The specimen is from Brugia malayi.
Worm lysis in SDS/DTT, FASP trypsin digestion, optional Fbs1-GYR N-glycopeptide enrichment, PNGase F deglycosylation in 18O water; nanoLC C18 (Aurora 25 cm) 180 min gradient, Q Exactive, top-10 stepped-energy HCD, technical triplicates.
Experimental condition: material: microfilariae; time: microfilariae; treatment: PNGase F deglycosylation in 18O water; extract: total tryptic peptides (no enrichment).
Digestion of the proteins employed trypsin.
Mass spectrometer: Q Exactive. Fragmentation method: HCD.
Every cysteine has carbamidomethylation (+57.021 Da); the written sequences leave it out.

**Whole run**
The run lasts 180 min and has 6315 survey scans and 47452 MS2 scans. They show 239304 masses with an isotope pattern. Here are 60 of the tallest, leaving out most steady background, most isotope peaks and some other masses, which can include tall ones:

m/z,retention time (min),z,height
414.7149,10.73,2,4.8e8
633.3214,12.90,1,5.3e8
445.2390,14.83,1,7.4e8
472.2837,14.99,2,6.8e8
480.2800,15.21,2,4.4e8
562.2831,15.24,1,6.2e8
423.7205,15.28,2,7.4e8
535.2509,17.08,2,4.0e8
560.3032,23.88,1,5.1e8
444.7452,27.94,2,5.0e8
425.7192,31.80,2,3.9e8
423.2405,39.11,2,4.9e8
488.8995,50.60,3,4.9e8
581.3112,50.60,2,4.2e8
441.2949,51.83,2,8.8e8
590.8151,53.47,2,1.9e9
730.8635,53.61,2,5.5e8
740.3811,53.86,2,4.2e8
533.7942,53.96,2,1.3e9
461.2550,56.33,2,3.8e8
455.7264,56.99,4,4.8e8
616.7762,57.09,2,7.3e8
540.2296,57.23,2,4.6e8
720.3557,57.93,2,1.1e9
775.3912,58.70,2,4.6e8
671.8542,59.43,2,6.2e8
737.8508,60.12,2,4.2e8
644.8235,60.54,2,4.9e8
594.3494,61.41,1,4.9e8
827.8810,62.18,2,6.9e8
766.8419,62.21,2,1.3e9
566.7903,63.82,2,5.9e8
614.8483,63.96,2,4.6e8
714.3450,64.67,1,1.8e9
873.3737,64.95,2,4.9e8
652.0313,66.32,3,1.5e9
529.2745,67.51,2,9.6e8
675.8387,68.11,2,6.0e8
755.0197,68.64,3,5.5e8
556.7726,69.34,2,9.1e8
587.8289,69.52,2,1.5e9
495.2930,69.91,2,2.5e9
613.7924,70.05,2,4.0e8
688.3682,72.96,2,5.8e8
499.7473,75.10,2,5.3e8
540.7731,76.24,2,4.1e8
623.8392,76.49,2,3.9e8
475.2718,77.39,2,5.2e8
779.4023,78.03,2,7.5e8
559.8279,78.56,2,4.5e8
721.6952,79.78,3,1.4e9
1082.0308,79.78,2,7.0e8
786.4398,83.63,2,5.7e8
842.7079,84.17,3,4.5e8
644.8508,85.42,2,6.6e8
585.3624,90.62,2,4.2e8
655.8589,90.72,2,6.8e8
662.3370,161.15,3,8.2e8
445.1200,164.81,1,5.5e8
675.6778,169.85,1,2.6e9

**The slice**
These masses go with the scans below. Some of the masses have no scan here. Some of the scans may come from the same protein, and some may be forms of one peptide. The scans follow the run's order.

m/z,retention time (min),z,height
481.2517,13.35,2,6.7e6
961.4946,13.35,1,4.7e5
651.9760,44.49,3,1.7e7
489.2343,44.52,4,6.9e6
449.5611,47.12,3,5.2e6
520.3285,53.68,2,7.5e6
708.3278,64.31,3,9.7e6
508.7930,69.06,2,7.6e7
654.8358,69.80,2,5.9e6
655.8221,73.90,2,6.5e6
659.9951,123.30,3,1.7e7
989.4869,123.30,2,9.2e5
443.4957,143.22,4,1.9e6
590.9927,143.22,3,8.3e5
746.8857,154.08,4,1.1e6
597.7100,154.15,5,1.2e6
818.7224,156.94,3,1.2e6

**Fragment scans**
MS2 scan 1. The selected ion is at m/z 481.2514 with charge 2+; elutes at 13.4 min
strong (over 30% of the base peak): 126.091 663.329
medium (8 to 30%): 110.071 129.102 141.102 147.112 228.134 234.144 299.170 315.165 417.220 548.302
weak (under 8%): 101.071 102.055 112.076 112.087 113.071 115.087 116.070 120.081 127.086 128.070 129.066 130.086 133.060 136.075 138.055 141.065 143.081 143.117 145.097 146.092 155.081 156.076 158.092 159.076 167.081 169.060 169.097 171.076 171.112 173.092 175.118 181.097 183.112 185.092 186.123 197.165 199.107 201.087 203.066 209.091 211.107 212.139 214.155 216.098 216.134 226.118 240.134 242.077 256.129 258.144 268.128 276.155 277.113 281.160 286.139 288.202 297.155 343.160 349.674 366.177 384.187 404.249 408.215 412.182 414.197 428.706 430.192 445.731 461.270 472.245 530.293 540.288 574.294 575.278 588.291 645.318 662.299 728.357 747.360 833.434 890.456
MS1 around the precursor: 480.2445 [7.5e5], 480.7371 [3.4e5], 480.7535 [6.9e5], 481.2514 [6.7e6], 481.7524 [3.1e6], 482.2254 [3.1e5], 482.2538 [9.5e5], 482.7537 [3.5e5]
Sequences that fit:
- ALNDSVQSK - secure
Protein: Xaa-Pro dipeptidase (A0A8L7T9L7)
Peak labels: [(663.329, "y6"), (299.170, "b3"), (548.302, "y5"), (129.102, "y1-H2O"), (234.144, "y2"), (147.112, "y1"), (315.165, "int SVQ"), (461.270, "y4"), (130.086, "y1-NH3"), (101.071, "Q immonium"), (445.731, "y8 2+"), (645.318, "y6-H2O"), (216.134, "y2-H2O"), (343.160, "int LND"), (430.192, "int LNDS"), (414.197, "b4"), (297.155, "int SVQ-H2O"), (472.245, "p-H2O 2+"), (890.456, "y8"), (281.160, "b3-H2O"), (530.293, "y5-H2O"), (728.357, "b7")]

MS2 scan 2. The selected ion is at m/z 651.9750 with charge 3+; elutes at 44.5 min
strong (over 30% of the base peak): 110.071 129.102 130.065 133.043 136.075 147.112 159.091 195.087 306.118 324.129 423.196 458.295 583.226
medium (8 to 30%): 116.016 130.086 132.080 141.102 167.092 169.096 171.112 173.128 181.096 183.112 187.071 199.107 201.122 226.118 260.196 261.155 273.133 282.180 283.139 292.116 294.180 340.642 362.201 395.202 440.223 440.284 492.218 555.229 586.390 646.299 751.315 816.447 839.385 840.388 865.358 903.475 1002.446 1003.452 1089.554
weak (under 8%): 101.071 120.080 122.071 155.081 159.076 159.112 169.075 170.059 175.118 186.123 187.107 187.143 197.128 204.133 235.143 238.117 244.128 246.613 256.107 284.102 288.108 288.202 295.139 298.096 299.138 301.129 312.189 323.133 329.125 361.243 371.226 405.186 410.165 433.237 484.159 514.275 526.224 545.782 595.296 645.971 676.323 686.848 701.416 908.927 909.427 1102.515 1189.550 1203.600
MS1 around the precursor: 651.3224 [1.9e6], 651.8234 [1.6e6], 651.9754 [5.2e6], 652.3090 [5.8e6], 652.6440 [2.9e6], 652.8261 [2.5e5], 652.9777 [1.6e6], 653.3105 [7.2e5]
Sequences that fit:
- HGEVCPANWSDDKPTIK - secure
Protein: Peroxiredoxin 1 (TSA1, P48822)
Peak labels: [(110.071, "H immonium"), (159.091, "W immonium"), (583.226, "b5"), (129.102, "y1-H2O"), (195.087, "b2"), (423.196, "b4"), (324.129, "b3"), (306.118, "b3-H2O"), (147.112, "y1"), (458.295, "y4"), (133.043, "C(cam) immonium"), (903.475, "y8"), (130.086, "y1-NH3"), (181.096, "int PT-H2O"), (865.358, "b8"), (283.139, "int PAN"), (167.092, "a2"), (395.202, "a4"), (141.102, "int PA-CO"), (260.196, "y2"), (199.107, "int PT"), (294.180, "int PTI-H2O"), (751.315, "b7"), (292.116, "b5 2+"), (646.299, "p-NH3 3+"), (169.096, "int PA"), (816.447, "y7"), (586.390, "y5"), (273.133, "int NW-CO"), (171.112, "int PT-CO"), (440.284, "y4-H2O"), (555.229, "a5"), (1089.554, "y9"), (187.071, "int GE"), (340.642, "b6 2+"), (909.427, "y16 2+ isotope"), (244.128, "int DK"), (301.129, "int NW"), (1203.600, "y10"), (645.971, "p-H2O 3+"), (312.189, "int PTI"), (329.125, "int CPA"), (908.927, "y16 2+"), (405.186, "b4-H2O"), (701.416, "y6"), (526.224, "b9 2+"), (159.076, "int GE-CO"), (361.243, "y3")]

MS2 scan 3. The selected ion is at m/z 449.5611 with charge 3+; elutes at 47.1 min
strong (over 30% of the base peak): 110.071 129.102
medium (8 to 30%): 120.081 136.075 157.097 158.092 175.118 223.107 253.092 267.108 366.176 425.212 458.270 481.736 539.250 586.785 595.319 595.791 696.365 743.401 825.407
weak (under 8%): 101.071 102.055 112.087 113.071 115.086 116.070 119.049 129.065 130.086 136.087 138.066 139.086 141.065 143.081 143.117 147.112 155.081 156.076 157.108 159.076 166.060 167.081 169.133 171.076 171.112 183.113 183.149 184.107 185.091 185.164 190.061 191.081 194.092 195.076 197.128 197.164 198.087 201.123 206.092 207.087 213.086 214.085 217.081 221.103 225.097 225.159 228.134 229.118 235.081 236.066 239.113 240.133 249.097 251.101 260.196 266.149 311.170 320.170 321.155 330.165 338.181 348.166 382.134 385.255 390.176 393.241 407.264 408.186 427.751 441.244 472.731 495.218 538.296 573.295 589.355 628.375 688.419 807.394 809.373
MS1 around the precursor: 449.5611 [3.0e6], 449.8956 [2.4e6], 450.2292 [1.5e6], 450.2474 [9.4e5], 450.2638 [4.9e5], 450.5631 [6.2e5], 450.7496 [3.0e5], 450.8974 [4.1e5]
Sequences that fit:
- GVLDHETGISYR - secure
Protein: Peroxiredoxin 1 (TSA1, P48822)
Peak labels: [(129.102, "a2"), (110.071, "H immonium"), (175.118, "y1"), (136.075, "Y immonium"), (696.365, "y6"), (595.791, "y10 2+"), (425.212, "y3"), (253.092, "int DH"), (825.407, "y7"), (223.107, "int SY-CO"), (481.736, "y8 2+"), (157.097, "b2"), (595.319, "y5"), (267.108, "int HE"), (366.176, "int LDH"), (158.092, "y1-NH3"), (539.250, "y9 2+"), (586.785, "b11 2+"), (143.117, "int GI-CO"), (338.181, "y2"), (139.086, "b2-H2O"), (225.097, "int DH-CO"), (251.101, "int SY"), (538.296, "y4"), (239.113, "int HE-CO"), (809.373, "b8"), (171.112, "int GI"), (201.123, "int IS"), (321.155, "y2-NH3"), (249.097, "int HE-H2O"), (807.394, "y7-H2O"), (112.087, "R-NH3 immonium"), (408.186, "y3-NH3"), (183.113, "int IS-H2O"), (495.218, "int LDHE"), (382.134, "int DHE"), (159.076, "int TG"), (102.055, "E immonium"), (472.731, "y8-H2O 2+"), (229.118, "int LD"), (157.108, "y1-H2O"), (320.170, "y2-H2O"), (141.065, "int TG-H2O")]

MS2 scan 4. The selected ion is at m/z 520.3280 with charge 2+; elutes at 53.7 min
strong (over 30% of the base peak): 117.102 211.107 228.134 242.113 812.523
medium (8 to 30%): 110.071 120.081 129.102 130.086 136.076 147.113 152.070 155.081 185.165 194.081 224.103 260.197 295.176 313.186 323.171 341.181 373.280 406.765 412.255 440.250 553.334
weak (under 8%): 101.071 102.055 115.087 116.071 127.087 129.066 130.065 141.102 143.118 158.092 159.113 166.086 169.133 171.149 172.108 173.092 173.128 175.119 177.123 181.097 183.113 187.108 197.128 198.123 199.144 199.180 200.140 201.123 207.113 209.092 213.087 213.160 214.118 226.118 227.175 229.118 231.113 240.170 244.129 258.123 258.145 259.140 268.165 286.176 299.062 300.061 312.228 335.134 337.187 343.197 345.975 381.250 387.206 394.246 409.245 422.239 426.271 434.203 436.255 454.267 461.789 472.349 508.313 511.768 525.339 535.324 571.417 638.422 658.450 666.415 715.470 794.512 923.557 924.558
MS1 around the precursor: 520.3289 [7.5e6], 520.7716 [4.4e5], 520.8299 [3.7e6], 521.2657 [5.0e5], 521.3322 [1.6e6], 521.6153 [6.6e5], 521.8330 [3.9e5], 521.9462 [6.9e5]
Sequences that fit:
- VQPGSVVLLK - secure
Protein: Xaa-Pro dipeptidase (A0A8L7T9L7)
Peak labels: [(812.523, "y8"), (228.134, "b2"), (211.107, "b2-NH3"), (242.113, "int PGS"), (341.181, "int PGSV"), (224.103, "int PGS-H2O"), (406.765, "y8 2+"), (440.250, "int PGSVV"), (129.102, "y1-H2O"), (147.113, "y1"), (553.334, "int PGSVVL"), (130.086, "y1-NH3"), (260.197, "y2"), (373.280, "y3"), (715.470, "y7"), (226.118, "int GSV-H2O"), (472.349, "y4"), (200.140, "a2"), (244.129, "int GSV"), (268.165, "int SVV-H2O"), (101.071, "Q immonium"), (286.176, "int SVV"), (461.789, "y9-H2O 2+"), (794.512, "y8-H2O"), (343.197, "int GSVV"), (571.417, "y5"), (658.450, "y6"), (924.558, "y9-NH3 isotope"), (312.228, "int VVL"), (923.557, "y9-NH3")]

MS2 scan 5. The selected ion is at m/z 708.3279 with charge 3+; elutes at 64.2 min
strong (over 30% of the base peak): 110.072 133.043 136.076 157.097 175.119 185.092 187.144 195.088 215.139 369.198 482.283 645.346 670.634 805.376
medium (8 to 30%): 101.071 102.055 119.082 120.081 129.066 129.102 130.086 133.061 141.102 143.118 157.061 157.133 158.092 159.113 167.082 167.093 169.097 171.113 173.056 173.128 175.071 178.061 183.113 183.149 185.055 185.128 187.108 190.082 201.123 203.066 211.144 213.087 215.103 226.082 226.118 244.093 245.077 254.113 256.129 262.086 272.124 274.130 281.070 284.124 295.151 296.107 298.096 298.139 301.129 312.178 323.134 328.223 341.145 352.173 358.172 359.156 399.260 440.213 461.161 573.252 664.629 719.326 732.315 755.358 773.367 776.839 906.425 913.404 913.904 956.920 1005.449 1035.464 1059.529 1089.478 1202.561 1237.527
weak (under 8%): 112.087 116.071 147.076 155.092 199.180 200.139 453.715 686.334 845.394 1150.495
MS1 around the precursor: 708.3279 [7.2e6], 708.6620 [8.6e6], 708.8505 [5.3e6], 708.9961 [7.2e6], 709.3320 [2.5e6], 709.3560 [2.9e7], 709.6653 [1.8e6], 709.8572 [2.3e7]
Sequences that fit:
- IPSSSVDSLSDETCYIGHR - secure
Protein: Uridine kinase (Bm1677, A0A0K0J2G2)
Peak labels: [(110.072, "H immonium"), (175.119, "y1"), (369.198, "y3"), (136.076, "Y immonium"), (670.634, "y18 3+"), (482.283, "y4"), (805.376, "y6"), (133.043, "C(cam) immonium"), (645.346, "y5"), (956.920, "y17 2+"), (254.113, "int PSS-H2O"), (906.425, "y7"), (183.149, "a2"), (1237.527, "y10"), (158.092, "y1-NH3"), (102.055, "E immonium"), (1005.449, "y18 2+"), (913.904, "y16 2+ isotope"), (573.252, "int PSSSVD"), (211.144, "b2"), (773.367, "b8"), (913.404, "y16 2+"), (352.173, "y3-NH3"), (776.839, "y13 2+"), (755.358, "b8-H2O"), (272.124, "int PSS"), (312.178, "y2"), (359.156, "int PSSS"), (719.326, "y12 2+"), (295.151, "y2-NH3"), (1035.464, "y8"), (453.715, "y7 2+"), (686.334, "b7"), (1150.495, "y9"), (112.087, "R-NH3 immonium")]

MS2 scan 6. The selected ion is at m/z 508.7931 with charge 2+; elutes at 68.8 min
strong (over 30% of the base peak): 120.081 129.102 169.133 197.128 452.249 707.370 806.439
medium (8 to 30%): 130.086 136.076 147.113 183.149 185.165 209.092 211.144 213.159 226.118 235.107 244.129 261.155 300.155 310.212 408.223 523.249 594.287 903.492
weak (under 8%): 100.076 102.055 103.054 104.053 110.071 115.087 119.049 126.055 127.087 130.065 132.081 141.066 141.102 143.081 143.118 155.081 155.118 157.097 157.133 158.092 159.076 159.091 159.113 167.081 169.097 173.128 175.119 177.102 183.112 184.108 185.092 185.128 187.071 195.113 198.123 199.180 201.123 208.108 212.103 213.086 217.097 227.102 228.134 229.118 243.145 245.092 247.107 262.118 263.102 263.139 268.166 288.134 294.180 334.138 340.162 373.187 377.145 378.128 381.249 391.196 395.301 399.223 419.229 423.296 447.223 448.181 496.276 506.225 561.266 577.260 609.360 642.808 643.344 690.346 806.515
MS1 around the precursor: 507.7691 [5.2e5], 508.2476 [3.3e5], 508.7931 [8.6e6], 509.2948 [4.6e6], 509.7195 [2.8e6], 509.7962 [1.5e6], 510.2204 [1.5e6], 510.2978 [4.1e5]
Sequences that fit:
- IPVLADFNK - secure
Protein: Peroxiredoxin 1 (TSA1, P48822)
Peak labels: [(169.133, "int PV-CO"), (452.249, "y8 2+"), (120.081, "F immonium"), (707.370, "y6"), (129.102, "y1-H2O"), (197.128, "int PV"), (806.439, "y7"), (903.492, "y8"), (261.155, "y2"), (594.287, "y5"), (408.223, "y3"), (211.144, "b2"), (300.155, "int LAD"), (310.212, "b3"), (183.149, "a2"), (147.113, "y1"), (185.165, "int VL-CO"), (235.107, "int DF-CO"), (130.086, "y1-NH3"), (244.129, "y2-NH3"), (523.249, "y4"), (213.159, "int VL"), (185.128, "int LA"), (263.102, "int DF"), (496.276, "int PVLAD"), (262.118, "int FN"), (157.133, "int LA-CO"), (391.196, "y3-NH3"), (187.071, "int AD"), (334.138, "int ADF"), (243.145, "y2-H2O"), (381.249, "int PVLA"), (159.076, "int AD-CO"), (423.296, "b4"), (447.223, "int LADF"), (395.301, "a4"), (690.346, "y6-NH3"), (506.225, "y4-NH3"), (399.223, "int VLAD"), (377.145, "int DFN"), (643.344, "int PVLADF"), (448.181, "int ADFN"), (577.260, "y5-NH3"), (609.360, "b6")]

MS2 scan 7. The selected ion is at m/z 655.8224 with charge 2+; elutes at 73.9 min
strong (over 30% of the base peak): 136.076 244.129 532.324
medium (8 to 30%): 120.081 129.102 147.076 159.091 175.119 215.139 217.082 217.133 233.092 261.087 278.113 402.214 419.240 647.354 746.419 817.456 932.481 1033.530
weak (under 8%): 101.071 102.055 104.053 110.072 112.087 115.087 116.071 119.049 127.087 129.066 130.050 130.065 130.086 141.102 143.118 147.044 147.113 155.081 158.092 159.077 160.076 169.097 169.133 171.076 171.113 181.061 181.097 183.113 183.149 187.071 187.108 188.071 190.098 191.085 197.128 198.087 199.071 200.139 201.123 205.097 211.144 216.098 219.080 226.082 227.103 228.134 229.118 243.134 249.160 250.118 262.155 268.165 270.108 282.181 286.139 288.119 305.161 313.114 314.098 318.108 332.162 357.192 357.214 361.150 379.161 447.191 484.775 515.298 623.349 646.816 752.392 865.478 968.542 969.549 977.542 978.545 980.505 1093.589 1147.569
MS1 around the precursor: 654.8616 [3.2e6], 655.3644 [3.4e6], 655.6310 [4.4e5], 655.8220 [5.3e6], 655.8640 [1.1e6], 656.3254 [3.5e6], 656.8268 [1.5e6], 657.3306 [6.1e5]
Sequences that fit:
- YNTDAVDLPFR - secure
Protein: Xaa-Pro dipeptidase (A0A8L7T9L7)
Peak labels: [(136.076, "Y immonium"), (532.324, "y4"), (175.119, "y1"), (419.240, "y3"), (1033.530, "y9"), (647.354, "y5"), (278.113, "b2"), (817.456, "y7"), (120.081, "F immonium"), (402.214, "y3-NH3"), (261.087, "b2-NH3"), (746.419, "y6"), (932.481, "y8"), (217.082, "int TD"), (305.161, "y2-NH3"), (216.098, "int NT"), (229.118, "int DL"), (250.118, "a2"), (158.092, "y1-NH3"), (201.123, "int DL-CO"), (199.071, "int TD-H2O"), (143.118, "int AV-CO"), (288.119, "int TDA"), (198.087, "int NT-H2O"), (183.149, "int LP-CO"), (286.139, "int DAV"), (171.113, "int AV"), (211.144, "int LP"), (646.816, "p-H2O 2+"), (187.071, "int DA"), (515.298, "y4-NH3"), (159.077, "int DA-CO"), (379.161, "b3"), (270.108, "int TDA-H2O"), (361.150, "b3-H2O"), (112.087, "R-NH3 immonium"), (1147.569, "y10")]

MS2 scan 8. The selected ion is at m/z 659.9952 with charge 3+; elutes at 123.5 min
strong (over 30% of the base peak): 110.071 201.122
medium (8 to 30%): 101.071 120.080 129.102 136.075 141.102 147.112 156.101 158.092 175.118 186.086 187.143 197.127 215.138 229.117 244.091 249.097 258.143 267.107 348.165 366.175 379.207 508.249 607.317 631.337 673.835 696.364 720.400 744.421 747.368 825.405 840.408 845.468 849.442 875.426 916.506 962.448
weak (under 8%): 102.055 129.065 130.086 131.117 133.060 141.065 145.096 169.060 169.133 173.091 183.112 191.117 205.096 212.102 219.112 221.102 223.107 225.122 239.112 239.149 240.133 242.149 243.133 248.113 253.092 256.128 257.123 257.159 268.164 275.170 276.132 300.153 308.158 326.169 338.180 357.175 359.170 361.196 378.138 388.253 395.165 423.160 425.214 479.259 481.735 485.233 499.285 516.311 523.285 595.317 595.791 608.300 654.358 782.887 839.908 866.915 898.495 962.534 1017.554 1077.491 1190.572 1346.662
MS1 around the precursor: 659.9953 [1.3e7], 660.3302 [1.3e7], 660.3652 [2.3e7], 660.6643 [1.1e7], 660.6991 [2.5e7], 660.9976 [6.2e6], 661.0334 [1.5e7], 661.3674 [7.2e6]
Relative to scan 3, the neutral mass is about 631.30 Da heavier. The peaks in common include that scan's y1, y2, y3, y5, y6, y7, y8 2+ and y10 2+.
Sequences that fit:
- DIANAFGVLDHETGISYR - secure
Protein: Peroxiredoxin 1 (TSA1, P48822)
Peak labels: [(201.122, "a2"), (110.071, "H immonium"), (229.117, "b2"), (875.426, "y16 2+"), (120.080, "F immonium"), (747.368, "y13 2+"), (366.175, "int LDH"), (258.143, "int GIS"), (158.092, "y1-NH3"), (696.364, "y6"), (840.408, "y15 2+ isotope"), (136.075, "Y immonium"), (175.118, "y1"), (825.405, "y7"), (673.835, "y12 2+"), (839.908, "y15 2+"), (782.887, "y14 2+"), (102.055, "E immonium"), (257.123, "int ANA"), (1077.491, "y9"), (1190.572, "y10"), (595.317, "y5"), (240.133, "int GIS-H2O"), (485.233, "b5"), (300.153, "b3"), (338.180, "y2"), (866.915, "y16-NH3 2+"), (481.735, "y8 2+"), (595.791, "y10 2+"), (276.132, "int AFG"), (1346.662, "y12"), (425.214, "y3")]
Likely also present: LQHEVIELTATIDQLQK (3+), giving y1 147.112, b2 242.149, y2 275.170, b3 379.207, y3 388.253, b4 508.249, y4 516.311, b5 607.317, y5 631.337, b6 720.400, y6 744.421, y7 845.468, b7 849.442, y8 916.506, y9 1017.554

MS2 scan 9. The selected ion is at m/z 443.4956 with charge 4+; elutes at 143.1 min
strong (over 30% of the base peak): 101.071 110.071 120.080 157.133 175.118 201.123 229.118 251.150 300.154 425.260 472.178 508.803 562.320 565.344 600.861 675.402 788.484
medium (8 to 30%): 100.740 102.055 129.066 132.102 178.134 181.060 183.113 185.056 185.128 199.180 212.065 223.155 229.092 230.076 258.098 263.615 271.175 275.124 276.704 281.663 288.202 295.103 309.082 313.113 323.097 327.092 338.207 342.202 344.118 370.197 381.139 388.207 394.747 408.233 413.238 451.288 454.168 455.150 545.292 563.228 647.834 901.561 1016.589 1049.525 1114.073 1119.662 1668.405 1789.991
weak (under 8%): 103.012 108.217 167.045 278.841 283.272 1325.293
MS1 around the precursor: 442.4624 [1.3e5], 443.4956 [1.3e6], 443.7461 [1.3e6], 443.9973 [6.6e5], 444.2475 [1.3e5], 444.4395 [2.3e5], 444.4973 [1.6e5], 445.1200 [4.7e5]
Sequences that fit:
- GADNNVAIDLILHHIR - secure
Protein: Uridine kinase (Bm1677, A0A0K0J2G2)
Peak labels: [(110.071, "H immonium"), (562.320, "y4"), (157.133, "int AI-CO"), (565.344, "y9 2+"), (201.123, "int ID-CO"), (675.402, "y5"), (600.861, "y10 2+"), (175.118, "y1"), (229.118, "int ID"), (251.150, "int LH"), (508.803, "y8 2+"), (425.260, "y3"), (300.154, "int AID"), (472.178, "b5"), (101.071, "a2"), (788.484, "y6"), (223.155, "int LH-CO"), (455.150, "b5-NH3"), (185.128, "int AI"), (451.288, "y7 2+"), (129.066, "b2"), (230.076, "int DN"), (342.202, "int IDL"), (288.202, "y2"), (1016.589, "y8"), (281.663, "y4 2+"), (388.207, "int LHH"), (229.092, "int NN"), (408.233, "y3-NH3"), (275.124, "int HH"), (394.747, "y6 2+"), (344.118, "int DNN"), (338.207, "y5 2+"), (413.238, "int AIDL"), (545.292, "y4-NH3"), (454.168, "b5-H2O"), (271.175, "y2-NH3")]

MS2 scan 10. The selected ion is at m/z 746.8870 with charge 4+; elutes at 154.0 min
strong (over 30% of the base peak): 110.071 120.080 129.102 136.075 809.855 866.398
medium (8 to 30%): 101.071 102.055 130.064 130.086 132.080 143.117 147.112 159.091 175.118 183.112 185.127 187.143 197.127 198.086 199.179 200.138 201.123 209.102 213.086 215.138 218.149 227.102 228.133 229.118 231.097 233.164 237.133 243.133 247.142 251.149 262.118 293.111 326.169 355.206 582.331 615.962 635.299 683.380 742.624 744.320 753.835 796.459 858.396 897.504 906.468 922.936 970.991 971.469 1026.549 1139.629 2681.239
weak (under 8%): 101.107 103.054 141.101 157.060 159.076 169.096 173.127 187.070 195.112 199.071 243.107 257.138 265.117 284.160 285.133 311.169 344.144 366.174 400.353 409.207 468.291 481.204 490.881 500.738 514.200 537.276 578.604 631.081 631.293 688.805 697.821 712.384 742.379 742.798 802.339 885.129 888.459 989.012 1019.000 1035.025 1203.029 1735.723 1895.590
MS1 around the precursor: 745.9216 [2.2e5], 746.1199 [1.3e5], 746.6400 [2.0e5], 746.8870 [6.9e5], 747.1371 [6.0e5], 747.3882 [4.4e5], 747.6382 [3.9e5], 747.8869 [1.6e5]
Sequences that fit:
- KYEVDEVHFNDQNIIIETLTNLHAK with an M+1 precursor - secure
Protein: Xaa-Pro dipeptidase (A0A8L7T9L7)
Peak labels: [(120.080, "F immonium"), (110.071, "H immonium"), (129.102, "y1-H2O"), (809.855, "b13 2+"), (136.075, "Y immonium"), (866.398, "b14 2+"), (683.380, "y6"), (243.133, "int IE"), (355.206, "y3"), (922.936, "b15 2+"), (201.123, "y2-NH3"), (897.504, "y8"), (742.624, "p-NH3 4+ isotope"), (101.071, "Q immonium"), (1026.549, "y9"), (147.112, "y1"), (215.138, "int TL"), (130.086, "y1-NH3"), (102.055, "E immonium"), (1139.629, "y10"), (796.459, "y7"), (209.102, "int HA"), (197.127, "int TL-H2O"), (229.118, "int EV"), (200.138, "y2-H2O"), (293.111, "int YE"), (231.097, "int ET"), (213.086, "int ET-H2O"), (251.149, "int LH"), (187.143, "int TL-CO"), (237.133, "int VH"), (228.133, "int NI"), (744.320, "b12-NH3 2+"), (218.149, "y2"), (635.299, "b5"), (262.118, "int FN"), (582.331, "y5"), (631.293, "b10 2+"), (688.805, "b11 2+"), (257.138, "int HF-CO"), (101.107, "a1"), (344.144, "int EVD"), (243.107, "int QN"), (285.133, "int HF"), (742.379, "p-NH3 4+"), (468.291, "y4"), (514.200, "int HFND"), (366.174, "int EVH"), (265.117, "int YE-CO"), (500.738, "b8 2+"), (481.204, "int DEVH")]

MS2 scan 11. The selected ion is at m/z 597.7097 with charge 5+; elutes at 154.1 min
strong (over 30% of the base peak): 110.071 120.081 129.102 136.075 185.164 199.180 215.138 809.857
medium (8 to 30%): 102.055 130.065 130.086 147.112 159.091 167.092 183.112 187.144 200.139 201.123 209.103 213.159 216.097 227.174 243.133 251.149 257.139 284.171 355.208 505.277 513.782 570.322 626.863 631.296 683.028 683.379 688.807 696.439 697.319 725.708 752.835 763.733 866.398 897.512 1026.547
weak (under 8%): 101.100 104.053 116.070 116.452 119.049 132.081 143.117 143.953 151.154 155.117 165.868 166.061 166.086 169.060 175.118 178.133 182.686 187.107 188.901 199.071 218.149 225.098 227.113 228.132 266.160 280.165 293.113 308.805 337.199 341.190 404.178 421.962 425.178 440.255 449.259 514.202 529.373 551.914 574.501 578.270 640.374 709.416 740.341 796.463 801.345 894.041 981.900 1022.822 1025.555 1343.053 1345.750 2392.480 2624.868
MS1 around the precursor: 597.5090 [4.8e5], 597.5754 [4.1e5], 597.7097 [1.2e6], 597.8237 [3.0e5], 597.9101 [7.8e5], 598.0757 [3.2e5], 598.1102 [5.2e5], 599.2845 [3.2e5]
Sequences that fit:
- KYEVDEVHFNDQNIIIETLTNLHAK with an M+1 precursor - secure
Protein: Xaa-Pro dipeptidase (A0A8L7T9L7)
Peak labels: [(110.071, "H immonium"), (129.102, "y1-H2O"), (120.081, "F immonium"), (809.857, "b13 2+"), (136.075, "Y immonium"), (199.180, "int II-CO"), (215.138, "int TL"), (243.133, "int IE"), (683.379, "y6"), (102.055, "E immonium"), (1026.547, "y9"), (201.123, "y2-NH3"), (626.863, "y11 2+"), (752.835, "b12 2+"), (187.144, "int TL-CO"), (147.112, "y1"), (130.086, "y1-NH3"), (227.174, "int II"), (897.512, "y8"), (688.807, "b11 2+"), (570.322, "y10 2+"), (866.398, "b14 2+"), (209.103, "int HA"), (631.296, "b10 2+"), (355.208, "y3"), (513.782, "y9 2+"), (200.139, "y2-H2O"), (251.149, "int LH"), (216.097, "int TN"), (801.345, "b13-NH3 2+"), (266.160, "y7 3+"), (796.463, "y7"), (514.202, "int HFND"), (293.113, "int YE"), (440.255, "y8-H2O 2+"), (218.149, "y2"), (337.199, "y3-H2O"), (228.132, "int NI"), (449.259, "y8 2+"), (404.178, "b3-NH3")]

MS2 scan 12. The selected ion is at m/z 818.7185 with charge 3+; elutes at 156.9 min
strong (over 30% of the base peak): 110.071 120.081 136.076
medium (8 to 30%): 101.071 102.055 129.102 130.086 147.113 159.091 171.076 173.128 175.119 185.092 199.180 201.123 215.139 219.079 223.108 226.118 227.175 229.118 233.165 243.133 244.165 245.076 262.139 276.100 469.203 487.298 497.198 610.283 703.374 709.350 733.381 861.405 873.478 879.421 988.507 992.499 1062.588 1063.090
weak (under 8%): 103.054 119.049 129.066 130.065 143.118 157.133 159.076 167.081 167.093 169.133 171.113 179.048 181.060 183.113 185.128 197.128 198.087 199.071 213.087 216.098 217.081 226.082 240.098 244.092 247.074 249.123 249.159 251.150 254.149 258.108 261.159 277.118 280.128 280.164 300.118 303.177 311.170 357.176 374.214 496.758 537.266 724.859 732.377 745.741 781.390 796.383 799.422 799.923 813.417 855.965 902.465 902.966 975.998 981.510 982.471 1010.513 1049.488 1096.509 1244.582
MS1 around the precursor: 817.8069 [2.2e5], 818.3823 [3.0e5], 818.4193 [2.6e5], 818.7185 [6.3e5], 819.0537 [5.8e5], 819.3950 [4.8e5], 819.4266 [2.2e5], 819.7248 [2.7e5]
Sequences that fit:
- TPSDEQLYYLFNSYLDEIDK with an M+1 precursor - favoured
Protein: BMA-CKA-1 (Bma-cka-1, A0A0H5S5T1), if the peptide is right
Peak labels: [(120.081, "F immonium"), (136.076, "Y immonium"), (129.102, "y1-H2O"), (147.113, "y1"), (102.055, "E immonium"), (101.071, "Q immonium"), (130.086, "y1-NH3"), (733.381, "y6 isotope"), (262.139, "y2"), (982.471, "y8"), (300.118, "int PSD"), (1096.509, "y9"), (171.113, "a2"), (732.377, "y6")]

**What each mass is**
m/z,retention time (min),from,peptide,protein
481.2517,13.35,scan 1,ALNDSVQSK,Xaa-Pro dipeptidase (A0A8L7T9L7)
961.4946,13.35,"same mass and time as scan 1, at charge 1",ALNDSVQSK,Xaa-Pro dipeptidase (A0A8L7T9L7)
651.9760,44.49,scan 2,HGEVCPANWSDDKPTIK,TSA1
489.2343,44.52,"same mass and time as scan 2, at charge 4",HGEVCPANWSDDKPTIK,TSA1
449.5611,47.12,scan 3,GVLDHETGISYR,TSA1
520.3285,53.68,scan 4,VQPGSVVLLK,Xaa-Pro dipeptidase (A0A8L7T9L7)
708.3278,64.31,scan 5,IPSSSVDSLSDETCYIGHR,Uridine kinase (A0A0K0J2G2)
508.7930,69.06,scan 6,IPVLADFNK,TSA1
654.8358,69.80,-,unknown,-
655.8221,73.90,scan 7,YNTDAVDLPFR,Xaa-Pro dipeptidase (A0A8L7T9L7)
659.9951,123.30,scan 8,DIANAFGVLDHETGISYR,TSA1
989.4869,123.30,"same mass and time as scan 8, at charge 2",DIANAFGVLDHETGISYR,TSA1
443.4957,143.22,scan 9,GADNNVAIDLILHHIR,Uridine kinase (A0A0K0J2G2)
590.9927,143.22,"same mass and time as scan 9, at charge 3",GADNNVAIDLILHHIR,Uridine kinase (A0A0K0J2G2)
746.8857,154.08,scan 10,KYEVDEVHFNDQNIIIETLTNLHAK with an M+1 precursor,Xaa-Pro dipeptidase (A0A8L7T9L7)
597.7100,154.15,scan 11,KYEVDEVHFNDQNIIIETLTNLHAK with an M+1 precursor,Xaa-Pro dipeptidase (A0A8L7T9L7)
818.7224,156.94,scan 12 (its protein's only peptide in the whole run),TPSDEQLYYLFNSYLDEIDK with an M+1 precursor (uncertain),"Bma-cka-1, if the peptide is right (rests on one peptide)"

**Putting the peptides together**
- Scans 1, 4, 7, 10 and 11: 4 peptides of Xaa-Pro dipeptidase (A0A8L7T9L7). These scans cover residues 32-41, 49-59, 113-137 and 421-429 of its 482 residues.
- Scans 2, 3, 6 and 8: 4 peptides of Peroxiredoxin 1 (TSA1, P48822). These scans cover residues 129-155 and 196-212 of its 229 residues.
- Scans 5 and 9: 2 peptides of Uridine kinase (Bm1677, A0A0K0J2G2). These scans cover residues 204-219 and 224-242 of its 250 residues.